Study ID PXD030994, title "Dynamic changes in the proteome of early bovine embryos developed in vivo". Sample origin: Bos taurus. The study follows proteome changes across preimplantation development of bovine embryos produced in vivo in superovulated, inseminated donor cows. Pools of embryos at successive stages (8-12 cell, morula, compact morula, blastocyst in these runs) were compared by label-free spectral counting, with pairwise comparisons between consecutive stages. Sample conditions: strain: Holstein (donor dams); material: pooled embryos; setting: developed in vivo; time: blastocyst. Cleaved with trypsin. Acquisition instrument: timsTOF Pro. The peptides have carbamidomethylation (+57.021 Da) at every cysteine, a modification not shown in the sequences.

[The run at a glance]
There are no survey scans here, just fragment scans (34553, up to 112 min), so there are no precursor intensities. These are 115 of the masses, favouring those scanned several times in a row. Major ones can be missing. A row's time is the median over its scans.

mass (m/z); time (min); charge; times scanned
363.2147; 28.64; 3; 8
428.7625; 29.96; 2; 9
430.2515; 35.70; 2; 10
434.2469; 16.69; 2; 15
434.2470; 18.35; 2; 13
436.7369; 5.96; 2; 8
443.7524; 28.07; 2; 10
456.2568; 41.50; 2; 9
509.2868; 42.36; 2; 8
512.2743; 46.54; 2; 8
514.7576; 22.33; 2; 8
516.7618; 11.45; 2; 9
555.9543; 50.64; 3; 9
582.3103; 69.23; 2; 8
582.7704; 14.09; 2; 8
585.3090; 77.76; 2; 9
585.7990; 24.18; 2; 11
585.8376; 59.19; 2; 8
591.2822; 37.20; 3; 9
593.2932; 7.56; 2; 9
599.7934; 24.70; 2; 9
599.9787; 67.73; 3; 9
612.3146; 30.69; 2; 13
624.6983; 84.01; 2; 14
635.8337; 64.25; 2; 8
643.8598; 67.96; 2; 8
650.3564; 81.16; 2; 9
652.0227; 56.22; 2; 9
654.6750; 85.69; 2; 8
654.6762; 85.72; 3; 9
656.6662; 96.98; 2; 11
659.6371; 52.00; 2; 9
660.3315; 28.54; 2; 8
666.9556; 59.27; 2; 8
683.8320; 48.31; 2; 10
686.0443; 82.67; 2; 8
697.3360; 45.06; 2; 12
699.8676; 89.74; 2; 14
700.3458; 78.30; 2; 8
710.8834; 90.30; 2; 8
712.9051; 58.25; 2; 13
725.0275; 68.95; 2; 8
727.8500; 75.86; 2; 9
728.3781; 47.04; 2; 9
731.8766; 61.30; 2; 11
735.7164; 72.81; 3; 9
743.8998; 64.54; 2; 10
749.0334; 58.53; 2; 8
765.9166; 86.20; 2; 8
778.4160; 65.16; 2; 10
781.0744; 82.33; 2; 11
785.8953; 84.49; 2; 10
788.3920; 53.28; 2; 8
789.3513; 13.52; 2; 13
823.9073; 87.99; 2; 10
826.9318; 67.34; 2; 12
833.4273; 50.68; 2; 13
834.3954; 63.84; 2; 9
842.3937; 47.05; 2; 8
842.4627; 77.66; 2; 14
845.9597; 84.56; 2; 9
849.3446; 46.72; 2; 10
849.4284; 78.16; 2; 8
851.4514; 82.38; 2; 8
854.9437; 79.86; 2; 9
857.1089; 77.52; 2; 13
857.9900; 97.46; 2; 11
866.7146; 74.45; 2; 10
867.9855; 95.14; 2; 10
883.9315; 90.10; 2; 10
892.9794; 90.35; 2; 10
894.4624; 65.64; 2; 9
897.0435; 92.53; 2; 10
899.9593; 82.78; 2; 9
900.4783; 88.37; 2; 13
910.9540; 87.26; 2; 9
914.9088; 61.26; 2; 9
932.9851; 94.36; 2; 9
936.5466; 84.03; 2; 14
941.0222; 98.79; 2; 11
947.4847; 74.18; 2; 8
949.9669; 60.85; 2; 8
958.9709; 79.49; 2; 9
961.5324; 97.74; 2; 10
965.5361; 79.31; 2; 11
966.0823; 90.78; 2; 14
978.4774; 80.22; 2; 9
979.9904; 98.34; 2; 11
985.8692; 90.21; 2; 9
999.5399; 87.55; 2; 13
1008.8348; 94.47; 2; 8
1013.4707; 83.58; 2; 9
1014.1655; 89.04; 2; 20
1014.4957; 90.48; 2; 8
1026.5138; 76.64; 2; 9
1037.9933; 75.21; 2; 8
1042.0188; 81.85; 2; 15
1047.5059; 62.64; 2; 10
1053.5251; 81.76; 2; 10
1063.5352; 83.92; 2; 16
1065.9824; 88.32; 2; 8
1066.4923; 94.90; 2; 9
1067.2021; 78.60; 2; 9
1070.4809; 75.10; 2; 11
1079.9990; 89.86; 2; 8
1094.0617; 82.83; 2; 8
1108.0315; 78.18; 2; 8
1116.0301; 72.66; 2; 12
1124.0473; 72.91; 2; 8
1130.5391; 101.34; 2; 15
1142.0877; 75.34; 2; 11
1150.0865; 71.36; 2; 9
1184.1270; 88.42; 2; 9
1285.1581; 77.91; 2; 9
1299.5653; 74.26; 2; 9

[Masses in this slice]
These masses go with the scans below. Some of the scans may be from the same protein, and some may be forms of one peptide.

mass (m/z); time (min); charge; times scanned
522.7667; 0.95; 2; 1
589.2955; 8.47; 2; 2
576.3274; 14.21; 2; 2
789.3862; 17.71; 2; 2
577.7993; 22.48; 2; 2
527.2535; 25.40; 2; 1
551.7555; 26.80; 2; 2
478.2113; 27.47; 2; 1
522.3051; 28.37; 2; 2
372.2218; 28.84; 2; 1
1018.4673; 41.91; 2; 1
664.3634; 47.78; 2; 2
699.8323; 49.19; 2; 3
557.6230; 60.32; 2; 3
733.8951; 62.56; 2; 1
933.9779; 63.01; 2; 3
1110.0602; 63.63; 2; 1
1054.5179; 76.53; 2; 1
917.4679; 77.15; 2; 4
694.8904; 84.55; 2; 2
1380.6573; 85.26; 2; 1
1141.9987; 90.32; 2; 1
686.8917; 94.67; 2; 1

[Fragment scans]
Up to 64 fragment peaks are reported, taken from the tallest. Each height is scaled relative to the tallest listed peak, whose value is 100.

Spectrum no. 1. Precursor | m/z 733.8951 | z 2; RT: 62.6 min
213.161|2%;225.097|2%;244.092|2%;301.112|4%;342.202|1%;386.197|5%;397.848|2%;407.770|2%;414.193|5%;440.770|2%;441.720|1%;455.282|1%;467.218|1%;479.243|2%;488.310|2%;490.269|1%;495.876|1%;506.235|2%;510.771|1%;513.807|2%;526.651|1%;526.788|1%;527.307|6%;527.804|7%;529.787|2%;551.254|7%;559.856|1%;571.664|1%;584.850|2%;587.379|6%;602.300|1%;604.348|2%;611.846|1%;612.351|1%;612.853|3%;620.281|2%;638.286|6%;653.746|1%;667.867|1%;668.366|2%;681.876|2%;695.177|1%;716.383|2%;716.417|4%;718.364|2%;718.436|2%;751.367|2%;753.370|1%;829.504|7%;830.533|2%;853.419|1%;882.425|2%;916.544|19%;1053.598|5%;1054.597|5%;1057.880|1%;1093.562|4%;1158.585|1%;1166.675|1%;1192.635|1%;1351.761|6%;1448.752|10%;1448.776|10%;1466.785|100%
Top candidate: DQGIHSLEVLVTR, probability 99%
Assigned peaks:
1466.785,precursor
916.544,y8
551.254,b5
829.504,y7
527.804,y9 2+ M+1
638.286,b6
1351.761,y12
527.307,y9 2+
587.379,y5
1054.597,y9 M+1
1053.598,y9
386.197,a4
414.193,b4
716.417,y6
301.112,b3
488.310,y4
244.092,b2
751.367,b7
620.281,b6-H2O
612.351,y11 2+
667.867,y12-NH3 2+
467.218,int(HSLE)
1166.675,y10
342.202,int(LEV)
455.282,int(LEVL)

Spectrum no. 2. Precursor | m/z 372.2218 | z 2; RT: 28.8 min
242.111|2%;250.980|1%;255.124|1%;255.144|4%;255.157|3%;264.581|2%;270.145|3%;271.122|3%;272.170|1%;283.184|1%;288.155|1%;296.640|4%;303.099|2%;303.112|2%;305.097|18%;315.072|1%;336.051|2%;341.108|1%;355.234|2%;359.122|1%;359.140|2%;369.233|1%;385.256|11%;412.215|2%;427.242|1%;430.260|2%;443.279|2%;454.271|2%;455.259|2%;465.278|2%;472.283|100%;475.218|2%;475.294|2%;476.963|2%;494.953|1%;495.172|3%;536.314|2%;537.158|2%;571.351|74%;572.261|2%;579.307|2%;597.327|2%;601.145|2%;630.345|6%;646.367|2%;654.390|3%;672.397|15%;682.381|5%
Top candidate: ATVLSPR, probability 85%
Assigned peaks:
472.283,b5
571.351,y5
672.397,y6
255.144,y2-NH3
654.390,y6-H2O
454.271,b5-H2O
455.259,y4-NH3
272.170,y2

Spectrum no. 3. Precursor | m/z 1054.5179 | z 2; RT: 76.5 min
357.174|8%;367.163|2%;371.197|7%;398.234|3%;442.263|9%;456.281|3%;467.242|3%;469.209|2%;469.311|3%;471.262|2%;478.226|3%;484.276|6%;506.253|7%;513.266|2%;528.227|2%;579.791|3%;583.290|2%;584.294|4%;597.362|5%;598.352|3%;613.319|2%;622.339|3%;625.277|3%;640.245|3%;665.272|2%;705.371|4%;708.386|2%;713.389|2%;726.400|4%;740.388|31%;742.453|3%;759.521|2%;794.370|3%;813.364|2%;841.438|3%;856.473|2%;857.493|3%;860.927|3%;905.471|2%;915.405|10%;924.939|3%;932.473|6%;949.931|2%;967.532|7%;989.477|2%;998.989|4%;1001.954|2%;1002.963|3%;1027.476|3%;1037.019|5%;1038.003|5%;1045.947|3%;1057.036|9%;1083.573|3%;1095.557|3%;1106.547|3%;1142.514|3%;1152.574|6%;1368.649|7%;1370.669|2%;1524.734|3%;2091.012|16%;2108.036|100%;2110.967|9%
Top candidate: LENINGVTDGYLNSLCAVR, probability 90%
Assigned peaks:
2108.036,precursor
740.388,b7
357.174,b3
1368.649,y12
1152.574,y10
705.371,y6
584.294,b5
841.438,b8
1524.734,y14
924.939,y17-NH3 2+
1095.557,y9

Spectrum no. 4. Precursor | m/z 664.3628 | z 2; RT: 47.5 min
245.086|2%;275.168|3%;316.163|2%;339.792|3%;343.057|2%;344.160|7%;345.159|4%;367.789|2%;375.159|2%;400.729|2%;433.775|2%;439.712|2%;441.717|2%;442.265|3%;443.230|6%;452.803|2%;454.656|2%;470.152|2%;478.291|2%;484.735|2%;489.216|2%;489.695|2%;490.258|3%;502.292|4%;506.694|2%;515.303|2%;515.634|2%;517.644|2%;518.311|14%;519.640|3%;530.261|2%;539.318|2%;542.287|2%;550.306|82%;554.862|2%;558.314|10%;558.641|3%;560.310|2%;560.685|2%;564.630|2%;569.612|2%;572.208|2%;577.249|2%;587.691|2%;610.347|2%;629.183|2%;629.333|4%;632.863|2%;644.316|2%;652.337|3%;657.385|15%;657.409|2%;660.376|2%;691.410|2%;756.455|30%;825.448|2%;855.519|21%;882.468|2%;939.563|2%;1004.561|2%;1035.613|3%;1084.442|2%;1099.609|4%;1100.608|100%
Top candidate: EVPM(+15.99)VVVSPVGAK, probability 99%
Assigned peaks:
550.306,y11 2+
756.455,y8
855.519,y9
657.385,y7
558.314,y6
344.160,int(VPM(+15.99))
443.230,int(VPM(+15.99)V)
1099.609,y11
275.168,y3
1035.613,y11-CH4SO

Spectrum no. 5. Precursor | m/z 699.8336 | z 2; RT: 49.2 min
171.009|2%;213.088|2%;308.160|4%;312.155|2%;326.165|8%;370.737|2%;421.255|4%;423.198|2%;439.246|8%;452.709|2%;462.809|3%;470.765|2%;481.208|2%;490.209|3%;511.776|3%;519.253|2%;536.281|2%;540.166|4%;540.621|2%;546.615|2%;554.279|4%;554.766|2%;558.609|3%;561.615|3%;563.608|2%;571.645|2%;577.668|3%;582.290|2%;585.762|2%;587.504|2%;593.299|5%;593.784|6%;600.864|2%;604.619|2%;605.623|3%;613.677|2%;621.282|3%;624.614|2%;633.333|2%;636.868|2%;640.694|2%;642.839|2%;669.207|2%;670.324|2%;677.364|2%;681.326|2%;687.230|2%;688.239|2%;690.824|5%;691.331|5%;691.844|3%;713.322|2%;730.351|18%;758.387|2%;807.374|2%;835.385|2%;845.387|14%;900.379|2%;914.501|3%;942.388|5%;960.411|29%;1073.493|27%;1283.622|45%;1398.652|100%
Top candidate: DPLLDDHGDFVR, probability 99%
Assigned peaks:
1398.652,precursor
1283.622,y11
960.411,y8
1073.493,y9
730.351,y6
845.387,y7
326.165,b3
439.246,b4
593.784,y10 2+
942.388,y8-H2O
691.331,precursor-NH3 2+
593.299,y5
690.824,precursor-H2O 2+
308.160,b3-H2O
421.255,y3
554.279,b5
423.198,y7 2+
213.088,b2
519.253,y4-NH3
536.281,y4
713.322,y6-NH3

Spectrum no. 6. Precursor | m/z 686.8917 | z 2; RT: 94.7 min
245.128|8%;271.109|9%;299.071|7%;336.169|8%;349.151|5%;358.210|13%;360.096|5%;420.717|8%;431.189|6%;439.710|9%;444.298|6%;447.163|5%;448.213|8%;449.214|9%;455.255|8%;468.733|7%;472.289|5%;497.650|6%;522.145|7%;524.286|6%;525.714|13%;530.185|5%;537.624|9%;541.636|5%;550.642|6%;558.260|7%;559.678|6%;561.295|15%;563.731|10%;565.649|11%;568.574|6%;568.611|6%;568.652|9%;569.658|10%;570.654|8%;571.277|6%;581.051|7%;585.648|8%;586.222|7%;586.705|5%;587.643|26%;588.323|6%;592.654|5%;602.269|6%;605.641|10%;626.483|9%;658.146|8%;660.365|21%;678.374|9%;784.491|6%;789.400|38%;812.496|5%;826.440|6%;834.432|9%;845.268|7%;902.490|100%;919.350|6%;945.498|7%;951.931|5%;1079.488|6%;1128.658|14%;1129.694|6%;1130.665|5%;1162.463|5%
Top candidate: LMLLLEVISGER, probability 99%
Assigned peaks:
902.490,y8
789.400,y7
660.365,y6
561.295,y5
1128.658,y10
358.210,b3
678.374,precursor-NH3 2+
245.128,b2
448.213,y4
431.189,y4-NH3
784.491,a7
812.496,b7

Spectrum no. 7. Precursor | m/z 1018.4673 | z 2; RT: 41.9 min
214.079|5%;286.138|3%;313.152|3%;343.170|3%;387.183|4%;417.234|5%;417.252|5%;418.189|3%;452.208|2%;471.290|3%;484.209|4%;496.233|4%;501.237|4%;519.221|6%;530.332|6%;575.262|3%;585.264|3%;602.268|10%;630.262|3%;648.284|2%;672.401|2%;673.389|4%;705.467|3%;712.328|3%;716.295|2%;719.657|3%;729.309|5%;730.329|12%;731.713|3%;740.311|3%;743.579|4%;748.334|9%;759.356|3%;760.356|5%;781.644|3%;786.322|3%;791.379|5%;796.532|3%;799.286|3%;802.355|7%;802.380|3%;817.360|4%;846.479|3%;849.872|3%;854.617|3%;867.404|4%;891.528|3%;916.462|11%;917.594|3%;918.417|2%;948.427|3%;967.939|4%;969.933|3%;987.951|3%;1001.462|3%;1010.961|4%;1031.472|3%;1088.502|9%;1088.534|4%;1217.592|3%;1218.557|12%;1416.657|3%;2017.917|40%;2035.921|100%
Top candidate: TTTTNTQAEGDDEAALLER, probability 99%
Assigned peaks:
730.329,b7-H2O
916.462,y8
602.268,b6-H2O
748.334,b7
802.355,b8-NH3
530.332,y4
417.252,y3
1088.534,y10
501.237,b5-H2O
967.939,y18 2+
387.183,b4-H2O
286.138,b3-H2O
759.356,y14 2+
948.427,b9
1416.657,y13
418.189,int(TTTN)
672.401,y6

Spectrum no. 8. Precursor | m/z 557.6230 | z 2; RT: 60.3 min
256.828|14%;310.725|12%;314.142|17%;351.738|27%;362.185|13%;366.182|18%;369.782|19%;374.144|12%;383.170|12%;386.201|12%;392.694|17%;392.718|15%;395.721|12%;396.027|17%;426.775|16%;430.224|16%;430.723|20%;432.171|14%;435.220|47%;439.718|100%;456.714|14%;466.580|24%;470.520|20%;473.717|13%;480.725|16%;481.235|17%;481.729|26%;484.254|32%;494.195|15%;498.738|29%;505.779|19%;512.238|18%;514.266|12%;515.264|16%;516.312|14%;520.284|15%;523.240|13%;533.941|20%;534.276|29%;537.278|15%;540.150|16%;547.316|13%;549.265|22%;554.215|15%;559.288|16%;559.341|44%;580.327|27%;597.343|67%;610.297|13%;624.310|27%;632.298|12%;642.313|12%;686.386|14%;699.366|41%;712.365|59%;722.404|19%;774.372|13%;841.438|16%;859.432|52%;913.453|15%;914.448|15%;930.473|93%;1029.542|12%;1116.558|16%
Top candidate: unidentified

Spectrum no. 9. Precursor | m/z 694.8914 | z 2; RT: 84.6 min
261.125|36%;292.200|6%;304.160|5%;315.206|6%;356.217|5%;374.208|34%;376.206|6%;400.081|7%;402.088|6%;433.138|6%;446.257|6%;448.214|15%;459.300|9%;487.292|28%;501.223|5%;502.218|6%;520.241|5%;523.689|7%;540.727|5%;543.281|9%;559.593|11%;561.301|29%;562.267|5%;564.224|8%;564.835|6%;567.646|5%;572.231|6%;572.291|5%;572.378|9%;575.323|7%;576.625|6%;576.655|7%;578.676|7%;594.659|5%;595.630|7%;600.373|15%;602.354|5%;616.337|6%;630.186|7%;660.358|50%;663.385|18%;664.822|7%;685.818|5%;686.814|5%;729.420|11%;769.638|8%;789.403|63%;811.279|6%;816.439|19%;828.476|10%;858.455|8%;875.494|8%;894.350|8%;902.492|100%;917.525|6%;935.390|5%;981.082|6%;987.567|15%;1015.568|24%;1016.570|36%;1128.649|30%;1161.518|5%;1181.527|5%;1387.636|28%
Compared with scan 6, the neutral mass is about 16.00 Da heavier. Recurring here: that scan's y4, y5, y6, y7, y8 and y10. Shifted by that mass: that scan's b2 to 261.125, b3 to 374.208, b7 to 828.476.
Top candidate: LM(+15.99)LLLEVISGER, probability 99%
Assigned peaks:
902.492,y8
789.403,y7
660.358,y6
261.125,b2
374.208,b3
1128.649,y10
561.301,y5
487.292,b4
1015.568,y9
600.373,b5
448.214,y4
729.420,b6
828.476,b7
572.378,a5
459.300,a4
543.281,y5-H2O
564.835,y10 2+
304.160,y2
356.217,int(LLE)

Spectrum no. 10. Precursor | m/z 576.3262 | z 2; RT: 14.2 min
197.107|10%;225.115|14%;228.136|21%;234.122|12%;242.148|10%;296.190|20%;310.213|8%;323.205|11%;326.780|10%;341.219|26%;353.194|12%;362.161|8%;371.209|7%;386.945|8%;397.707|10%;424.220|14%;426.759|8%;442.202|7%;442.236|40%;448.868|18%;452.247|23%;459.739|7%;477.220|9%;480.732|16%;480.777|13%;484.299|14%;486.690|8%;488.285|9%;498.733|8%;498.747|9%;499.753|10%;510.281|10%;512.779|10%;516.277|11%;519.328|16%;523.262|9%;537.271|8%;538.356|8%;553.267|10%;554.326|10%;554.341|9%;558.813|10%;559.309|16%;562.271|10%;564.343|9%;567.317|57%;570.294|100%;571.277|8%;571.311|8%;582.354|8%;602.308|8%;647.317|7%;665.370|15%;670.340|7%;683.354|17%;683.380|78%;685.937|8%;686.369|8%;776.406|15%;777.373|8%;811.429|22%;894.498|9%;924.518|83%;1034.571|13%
Top candidate: QVLQLQASHK, probability 99%
Assigned peaks:
570.294,y5
924.518,y8
683.380,y6
567.317,precursor-H2O 2+
442.236,y4
341.219,b3
452.247,b4-NH3
811.429,y7
228.136,b2
665.370,y6-H2O
424.220,y4-H2O
353.194,y3-H2O
323.205,b3-H2O
242.148,int(LQ)
553.267,y5-NH3
397.707,y7-NH3 2+
564.343,b5-H2O
582.354,b5
371.209,y3

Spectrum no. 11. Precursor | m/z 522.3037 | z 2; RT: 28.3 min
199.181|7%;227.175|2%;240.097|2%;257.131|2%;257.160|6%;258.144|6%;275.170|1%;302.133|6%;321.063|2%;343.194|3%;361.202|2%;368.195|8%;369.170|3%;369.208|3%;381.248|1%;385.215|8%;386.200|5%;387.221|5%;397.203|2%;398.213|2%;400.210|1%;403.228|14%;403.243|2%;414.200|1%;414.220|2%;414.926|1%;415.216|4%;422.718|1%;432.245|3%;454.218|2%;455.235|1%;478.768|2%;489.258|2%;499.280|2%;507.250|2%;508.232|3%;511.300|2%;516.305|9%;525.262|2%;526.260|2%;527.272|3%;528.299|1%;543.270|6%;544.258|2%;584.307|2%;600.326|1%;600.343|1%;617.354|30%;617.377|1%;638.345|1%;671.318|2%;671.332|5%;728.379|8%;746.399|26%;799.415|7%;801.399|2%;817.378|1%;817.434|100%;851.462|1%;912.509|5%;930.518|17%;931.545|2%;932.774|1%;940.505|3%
Top candidate: LLAETLQQK, probability 99%
Assigned peaks:
817.434,y7
617.354,y5
746.399,y6
930.518,y8
403.228,y3
516.305,y4
385.215,y3-H2O
199.181,a2
258.144,y2-NH3
257.160,y2-H2O
302.133,int(AET)
386.200,y3-NH3
912.509,y8-H2O
415.216,int(LAET)
343.194,int(TLQ)
227.175,b2
499.280,y4-NH3
600.326,y5-NH3
275.170,y2
528.299,b5

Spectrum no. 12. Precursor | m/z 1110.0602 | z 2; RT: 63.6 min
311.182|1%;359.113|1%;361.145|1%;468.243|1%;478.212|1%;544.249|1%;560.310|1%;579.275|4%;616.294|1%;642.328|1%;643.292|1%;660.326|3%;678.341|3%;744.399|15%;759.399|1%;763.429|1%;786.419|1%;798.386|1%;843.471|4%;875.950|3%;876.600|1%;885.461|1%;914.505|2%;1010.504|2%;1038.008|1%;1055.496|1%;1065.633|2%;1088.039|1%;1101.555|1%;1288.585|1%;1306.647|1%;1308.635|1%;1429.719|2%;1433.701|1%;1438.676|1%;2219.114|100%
Top candidate: TVSYQVIGEDNVAVPSHLYK, probability 90%
Assigned peaks:
2219.114,precursor
744.399,y6
843.471,y7
579.275,b5
678.341,b6
875.950,y16-H2O 2+
660.326,b6-H2O
914.505,y8
1101.555,precursor-NH3 2+
1288.585,b12-NH3
560.310,y4

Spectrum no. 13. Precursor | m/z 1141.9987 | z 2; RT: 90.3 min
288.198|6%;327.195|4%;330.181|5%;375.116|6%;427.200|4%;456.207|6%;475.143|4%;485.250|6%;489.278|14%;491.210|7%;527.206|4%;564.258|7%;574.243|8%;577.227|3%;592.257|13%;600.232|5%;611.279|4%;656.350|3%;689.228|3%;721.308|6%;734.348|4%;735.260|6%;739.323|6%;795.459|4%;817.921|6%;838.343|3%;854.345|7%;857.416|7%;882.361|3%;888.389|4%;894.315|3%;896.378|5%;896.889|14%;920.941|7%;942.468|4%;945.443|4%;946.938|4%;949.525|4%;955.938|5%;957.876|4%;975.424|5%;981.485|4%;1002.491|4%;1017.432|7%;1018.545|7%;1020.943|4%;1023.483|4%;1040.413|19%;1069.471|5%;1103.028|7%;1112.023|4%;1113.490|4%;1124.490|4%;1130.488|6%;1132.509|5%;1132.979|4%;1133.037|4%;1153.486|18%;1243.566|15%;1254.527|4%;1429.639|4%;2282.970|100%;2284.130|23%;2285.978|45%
Top candidate: EDFVTFDYILCM(+15.99)DESNLR, probability 99%
Assigned peaks:
2282.970,precursor
1040.413,y8
1153.486,y9
1243.566,b10
489.278,y4
896.889,y14 2+
592.257,b5
574.243,b5-H2O
564.258,a5
491.210,b4
854.345,b7
1017.432,b8
721.308,b6-H2O
288.198,y2
1130.488,b9
739.323,b6
1132.979,precursor-H2O 2+
527.206,int(TFDY)
888.389,y14-NH3 2+
1429.639,y11

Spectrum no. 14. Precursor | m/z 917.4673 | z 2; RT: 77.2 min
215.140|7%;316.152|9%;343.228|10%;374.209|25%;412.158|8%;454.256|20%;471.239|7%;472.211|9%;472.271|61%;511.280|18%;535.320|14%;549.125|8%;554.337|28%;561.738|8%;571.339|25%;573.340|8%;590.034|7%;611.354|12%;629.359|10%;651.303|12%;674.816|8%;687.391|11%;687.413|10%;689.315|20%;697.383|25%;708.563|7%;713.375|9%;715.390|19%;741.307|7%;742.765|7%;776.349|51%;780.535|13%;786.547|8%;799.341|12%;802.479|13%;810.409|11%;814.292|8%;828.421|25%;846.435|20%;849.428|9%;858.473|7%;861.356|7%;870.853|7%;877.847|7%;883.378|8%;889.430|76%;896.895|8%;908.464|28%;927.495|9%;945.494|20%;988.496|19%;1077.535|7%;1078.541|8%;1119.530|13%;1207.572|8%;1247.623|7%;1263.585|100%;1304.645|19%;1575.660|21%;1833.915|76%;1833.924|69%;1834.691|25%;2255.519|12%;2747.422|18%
Top candidate: TLVSAVGSMVLSEGEAQR, probability 99%
Assigned peaks:
1263.585,y12
1833.915,precursor
889.430,y8
472.271,b5
776.349,y7
908.464,precursor-H2O 2+
697.383,b8-H2O
571.339,b6
374.209,y3
828.421,b9-H2O
689.315,y6
945.494,b10
454.256,b5-H2O
846.435,b9
715.390,b8
988.496,y9
1119.530,y10
810.409,y16 2+
927.495,b10-H2O
215.140,b2

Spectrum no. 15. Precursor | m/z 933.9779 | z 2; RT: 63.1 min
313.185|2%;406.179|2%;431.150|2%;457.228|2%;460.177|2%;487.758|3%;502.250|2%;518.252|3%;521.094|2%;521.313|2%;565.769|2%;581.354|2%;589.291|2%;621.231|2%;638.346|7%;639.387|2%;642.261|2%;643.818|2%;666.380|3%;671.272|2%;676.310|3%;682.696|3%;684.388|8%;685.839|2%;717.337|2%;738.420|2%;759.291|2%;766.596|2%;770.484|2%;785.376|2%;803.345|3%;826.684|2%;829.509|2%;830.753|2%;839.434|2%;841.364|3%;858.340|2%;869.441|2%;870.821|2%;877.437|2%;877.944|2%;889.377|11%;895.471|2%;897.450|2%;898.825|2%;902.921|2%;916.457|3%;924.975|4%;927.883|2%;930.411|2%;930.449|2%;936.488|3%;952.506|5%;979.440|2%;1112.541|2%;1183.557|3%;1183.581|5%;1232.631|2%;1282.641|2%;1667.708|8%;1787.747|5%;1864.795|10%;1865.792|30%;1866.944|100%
Top candidate: LPTVSSVACGASVGYAVTK, probability 90%
Assigned peaks:
1866.944,precursor
684.388,b7
638.346,y6
1183.581,y12
952.506,y10
924.975,precursor-H2O 2+
666.380,b7-H2O
877.944,y18 2+ M+1
1282.641,y13
1112.541,y11
877.437,y18 2+
897.450,b9-H2O

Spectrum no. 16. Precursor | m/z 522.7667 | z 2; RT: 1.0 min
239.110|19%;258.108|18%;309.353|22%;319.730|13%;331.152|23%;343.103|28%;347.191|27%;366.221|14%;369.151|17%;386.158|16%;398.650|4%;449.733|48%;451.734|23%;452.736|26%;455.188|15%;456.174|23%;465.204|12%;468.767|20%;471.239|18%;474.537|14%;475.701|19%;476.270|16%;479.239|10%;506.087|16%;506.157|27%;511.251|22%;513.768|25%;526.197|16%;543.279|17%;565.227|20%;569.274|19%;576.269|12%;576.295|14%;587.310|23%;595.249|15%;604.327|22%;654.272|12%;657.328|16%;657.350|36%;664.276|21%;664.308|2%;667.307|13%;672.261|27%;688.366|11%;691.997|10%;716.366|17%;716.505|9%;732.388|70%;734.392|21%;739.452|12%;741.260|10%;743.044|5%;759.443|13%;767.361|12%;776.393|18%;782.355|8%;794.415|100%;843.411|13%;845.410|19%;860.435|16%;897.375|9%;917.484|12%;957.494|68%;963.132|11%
Top candidate: SPQQQESLK, probability 99%
Assigned peaks:
732.388,y6
957.494,y8
513.768,precursor-H2O 2+
587.310,y5-NH3
604.327,y5
569.274,b5
476.270,y4
860.435,y7
843.411,y7-NH3

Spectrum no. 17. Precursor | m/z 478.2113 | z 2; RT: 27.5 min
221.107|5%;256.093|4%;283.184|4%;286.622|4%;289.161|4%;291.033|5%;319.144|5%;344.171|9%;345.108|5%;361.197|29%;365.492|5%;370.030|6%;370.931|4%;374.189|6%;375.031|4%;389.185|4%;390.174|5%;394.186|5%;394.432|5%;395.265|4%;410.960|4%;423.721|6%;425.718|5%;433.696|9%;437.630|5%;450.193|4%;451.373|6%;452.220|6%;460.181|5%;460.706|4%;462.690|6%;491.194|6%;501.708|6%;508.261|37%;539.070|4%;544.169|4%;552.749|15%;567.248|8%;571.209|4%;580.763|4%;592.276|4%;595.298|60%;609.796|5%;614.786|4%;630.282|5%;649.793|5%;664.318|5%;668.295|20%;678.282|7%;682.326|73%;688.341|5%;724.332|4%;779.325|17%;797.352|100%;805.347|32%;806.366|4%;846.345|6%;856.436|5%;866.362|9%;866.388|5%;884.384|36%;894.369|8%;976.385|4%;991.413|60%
Top candidate: ASDSSFWR, probability 99%
Assigned peaks:
797.352,y6
682.326,y5
595.298,y4
508.261,y3
884.384,y7
361.197,y2
866.362,y7-H2O
433.696,y7-H2O 2+
344.171,y2-NH3
664.318,y5-H2O
390.174,y6-H2O 2+
256.093,b3-H2O

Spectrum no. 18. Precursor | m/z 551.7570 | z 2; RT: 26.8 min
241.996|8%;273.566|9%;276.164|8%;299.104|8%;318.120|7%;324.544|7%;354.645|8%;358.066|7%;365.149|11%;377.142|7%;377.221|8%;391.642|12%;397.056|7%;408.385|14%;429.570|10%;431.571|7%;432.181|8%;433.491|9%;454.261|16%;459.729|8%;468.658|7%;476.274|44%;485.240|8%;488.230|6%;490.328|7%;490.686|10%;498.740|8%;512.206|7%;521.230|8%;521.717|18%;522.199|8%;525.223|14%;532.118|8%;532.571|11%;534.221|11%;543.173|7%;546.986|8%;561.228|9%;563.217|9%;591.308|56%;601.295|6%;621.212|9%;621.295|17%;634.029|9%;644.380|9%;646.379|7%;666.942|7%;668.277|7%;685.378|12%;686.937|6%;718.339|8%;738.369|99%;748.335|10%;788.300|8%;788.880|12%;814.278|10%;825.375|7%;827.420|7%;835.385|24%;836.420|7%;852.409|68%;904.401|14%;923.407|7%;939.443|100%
Top candidate: YSNFDVTTR, probability 99%
Assigned peaks:
939.443,y8
738.369,y6
852.409,y7
591.308,y5
476.274,y4
835.385,y7-NH3
365.149,b3
377.221,y3
276.164,y2
512.206,b4
377.142,int(NFD)

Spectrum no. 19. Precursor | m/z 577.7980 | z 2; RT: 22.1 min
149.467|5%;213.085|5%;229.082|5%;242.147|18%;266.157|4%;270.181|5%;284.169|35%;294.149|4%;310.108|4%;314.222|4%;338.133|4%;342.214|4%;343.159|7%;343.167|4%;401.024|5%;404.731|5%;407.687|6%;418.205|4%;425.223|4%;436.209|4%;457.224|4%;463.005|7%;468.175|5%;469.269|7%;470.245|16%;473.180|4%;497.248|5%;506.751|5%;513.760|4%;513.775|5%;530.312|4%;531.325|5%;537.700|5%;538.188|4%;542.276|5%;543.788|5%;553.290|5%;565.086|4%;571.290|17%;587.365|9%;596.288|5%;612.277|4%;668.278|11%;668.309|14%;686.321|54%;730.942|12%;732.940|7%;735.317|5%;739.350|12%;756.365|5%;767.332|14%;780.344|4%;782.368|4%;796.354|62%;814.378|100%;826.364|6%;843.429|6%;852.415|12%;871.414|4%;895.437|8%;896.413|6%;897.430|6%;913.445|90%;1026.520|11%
Top candidate: AGIVQDTWHK, probability 99%
Assigned peaks:
814.378,y6
913.445,y7
796.354,y6-H2O
686.321,y5
284.169,y2
242.147,b3
571.290,y4
470.245,y3
668.309,y5-H2O
1026.520,y8
895.437,y7-H2O
469.269,b5
343.159,int(VQD)
896.413,y7-NH3
407.687,y6 2+
843.429,a8
513.775,y8 2+
553.290,y4-H2O
542.276,y9 2+
871.414,b8
457.224,y7 2+
266.157,y2-H2O

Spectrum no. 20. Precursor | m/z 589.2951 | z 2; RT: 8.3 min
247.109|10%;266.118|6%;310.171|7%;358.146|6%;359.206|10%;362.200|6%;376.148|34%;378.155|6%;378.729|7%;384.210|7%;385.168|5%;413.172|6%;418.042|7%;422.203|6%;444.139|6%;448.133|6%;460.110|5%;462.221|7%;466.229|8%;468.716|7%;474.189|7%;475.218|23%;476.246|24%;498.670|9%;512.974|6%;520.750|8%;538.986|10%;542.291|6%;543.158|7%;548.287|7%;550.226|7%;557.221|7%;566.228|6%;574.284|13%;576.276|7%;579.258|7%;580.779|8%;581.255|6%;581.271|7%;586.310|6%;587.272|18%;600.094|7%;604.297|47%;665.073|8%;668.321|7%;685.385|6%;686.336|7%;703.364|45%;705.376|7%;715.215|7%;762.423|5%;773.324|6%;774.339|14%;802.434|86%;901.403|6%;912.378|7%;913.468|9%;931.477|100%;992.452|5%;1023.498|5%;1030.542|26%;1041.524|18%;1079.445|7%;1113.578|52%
Top candidate: M(+15.99)VEVVQNQSK, probability 99%
Assigned peaks:
931.477,y8
802.434,y7
604.297,y5
703.364,y6
376.148,b3
1030.542,y9
476.246,y4
475.218,b4
587.272,y5-NH3
574.284,b5
247.109,b2
913.468,y8-H2O
580.779,precursor-NH3 2+
686.336,y6-NH3
362.200,y3

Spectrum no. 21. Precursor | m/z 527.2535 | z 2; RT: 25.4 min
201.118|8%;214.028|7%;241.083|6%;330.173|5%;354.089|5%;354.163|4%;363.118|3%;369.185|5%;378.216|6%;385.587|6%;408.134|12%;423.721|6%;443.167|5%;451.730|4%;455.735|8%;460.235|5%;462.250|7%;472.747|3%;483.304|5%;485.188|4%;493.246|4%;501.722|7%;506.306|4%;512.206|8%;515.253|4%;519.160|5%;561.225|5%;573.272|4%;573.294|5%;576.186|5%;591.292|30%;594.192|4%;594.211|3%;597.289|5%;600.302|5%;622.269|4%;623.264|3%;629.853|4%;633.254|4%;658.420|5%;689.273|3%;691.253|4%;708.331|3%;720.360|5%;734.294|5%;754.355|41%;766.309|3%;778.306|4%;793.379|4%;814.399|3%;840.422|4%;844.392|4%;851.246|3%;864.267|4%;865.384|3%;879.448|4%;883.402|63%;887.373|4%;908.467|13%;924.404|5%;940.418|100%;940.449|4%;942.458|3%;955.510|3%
Top candidate: LGEYEDISK, probability 99%
Assigned peaks:
940.418,y8
883.402,y7
754.355,y6
591.292,y5
408.134,int(YED)
462.250,y4
689.273,b6-H2O
865.384,y7-H2O

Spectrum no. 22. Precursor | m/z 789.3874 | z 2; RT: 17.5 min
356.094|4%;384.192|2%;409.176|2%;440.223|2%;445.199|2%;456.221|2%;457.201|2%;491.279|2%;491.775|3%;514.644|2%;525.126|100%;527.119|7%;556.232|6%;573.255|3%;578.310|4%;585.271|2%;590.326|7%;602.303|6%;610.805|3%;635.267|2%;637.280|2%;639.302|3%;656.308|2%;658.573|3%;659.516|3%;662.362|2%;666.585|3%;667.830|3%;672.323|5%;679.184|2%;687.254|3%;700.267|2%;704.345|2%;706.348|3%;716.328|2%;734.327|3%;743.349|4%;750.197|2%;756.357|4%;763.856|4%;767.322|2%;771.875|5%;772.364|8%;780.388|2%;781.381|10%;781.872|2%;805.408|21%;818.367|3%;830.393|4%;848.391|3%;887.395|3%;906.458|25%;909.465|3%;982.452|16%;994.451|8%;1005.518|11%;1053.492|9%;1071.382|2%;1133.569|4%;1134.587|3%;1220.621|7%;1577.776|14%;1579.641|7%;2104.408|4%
Top candidate: ATANSQVTGSANSTLR, probability 99%
Assigned peaks:
906.458,y9
805.408,y8
1577.776,precursor
1005.518,y10
590.326,y5
1220.621,y12
556.232,b6-NH3
602.303,y12-NH3 2+
672.323,b7
756.357,b8-NH3
830.393,b9
1133.569,y11
667.830,y13 2+
610.805,y12 2+
573.255,b6
445.199,b5
780.388,precursor-H2O 2+

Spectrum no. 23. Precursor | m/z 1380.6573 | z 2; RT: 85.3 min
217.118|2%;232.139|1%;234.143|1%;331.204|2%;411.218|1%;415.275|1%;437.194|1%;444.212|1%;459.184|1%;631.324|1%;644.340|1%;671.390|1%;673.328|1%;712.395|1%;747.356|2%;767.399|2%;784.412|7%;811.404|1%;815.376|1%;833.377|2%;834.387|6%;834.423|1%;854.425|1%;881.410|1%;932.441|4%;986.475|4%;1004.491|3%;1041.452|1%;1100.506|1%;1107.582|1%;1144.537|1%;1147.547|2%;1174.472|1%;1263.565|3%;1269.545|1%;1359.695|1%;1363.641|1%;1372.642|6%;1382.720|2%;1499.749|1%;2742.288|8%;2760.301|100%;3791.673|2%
Top candidate: LVTDQNISDNWVIDSGAVSDWNVGR, probability 90%
Assigned peaks:
2760.301,precursor
784.412,b7
932.441,y8
986.475,b9
767.399,b7-NH3
1147.547,y11
331.204,y3
833.377,y7
631.324,y5
854.425,b8-NH3
1269.545,b11-NH3
815.376,y7-H2O
411.218,b4-H2O
232.139,y2
1100.506,b10

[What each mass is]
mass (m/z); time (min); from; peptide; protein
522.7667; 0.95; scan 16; SPQQQESLK; BAG2
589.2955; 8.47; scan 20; M(+15.99)VEVVQNQSK; RRBP1
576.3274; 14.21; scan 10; QVLQLQASHK; RRBP1
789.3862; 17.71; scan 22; ATANSQVTGSANSTLR; GPRC5C
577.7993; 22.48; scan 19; AGIVQDTWHK; RRBP1
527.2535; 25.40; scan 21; LGEYEDISK; TBCB
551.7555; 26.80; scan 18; YSNFDVTTR; IDS
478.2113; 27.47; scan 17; ASDSSFWR; TCL1A
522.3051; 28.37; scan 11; LLAETLQQK; PTRHD1
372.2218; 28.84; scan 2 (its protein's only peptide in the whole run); ATVLSPR; NXPE2 (rests on one peptide)
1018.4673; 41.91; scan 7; TTTTNTQAEGDDEAALLER; L-caldesmon (Q8HYY3)
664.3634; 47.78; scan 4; EVPM(+15.99)VVVSPVGAK; RRBP1
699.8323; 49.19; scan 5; DPLLDDHGDFVR; MYO6
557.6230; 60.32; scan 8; not assigned; -
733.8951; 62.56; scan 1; DQGIHSLEVLVTR; CLPB
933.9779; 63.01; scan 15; LPTVSSVACGASVGYAVTK; RCC1
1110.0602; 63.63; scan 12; TVSYQVIGEDNVAVPSHLYK; EXOG
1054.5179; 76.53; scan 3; LENINGVTDGYLNSLCAVR; DSP
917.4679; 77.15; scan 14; TLVSAVGSMVLSEGEAQR; RRBP1
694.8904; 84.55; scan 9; LM(+15.99)LLLEVISGER; ACTN1 (or a close relative)
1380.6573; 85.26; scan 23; LVTDQNISDNWVIDSGAVSDWNVGR; ACP1
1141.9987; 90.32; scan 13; EDFVTFDYILCM(+15.99)DESNLR; ACP1
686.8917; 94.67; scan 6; LMLLLEVISGER; ACTN1 (or a close relative)

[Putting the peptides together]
- Scans 4, 10, 14, 19 and 20: 5 peptides of Ribosome binding protein 1 (RRBP1, F1MDC1). These scans cover residues 176-188, 611-620, 804-821, 830-839 and 1017-1026 of its 1551 residues.
- Scans 13 and 23: 2 peptides of Low molecular weight phosphotyrosine protein phosphatase (ACP1, P11064). These scans cover residues 30-54 and 81-98 of its 158 residues.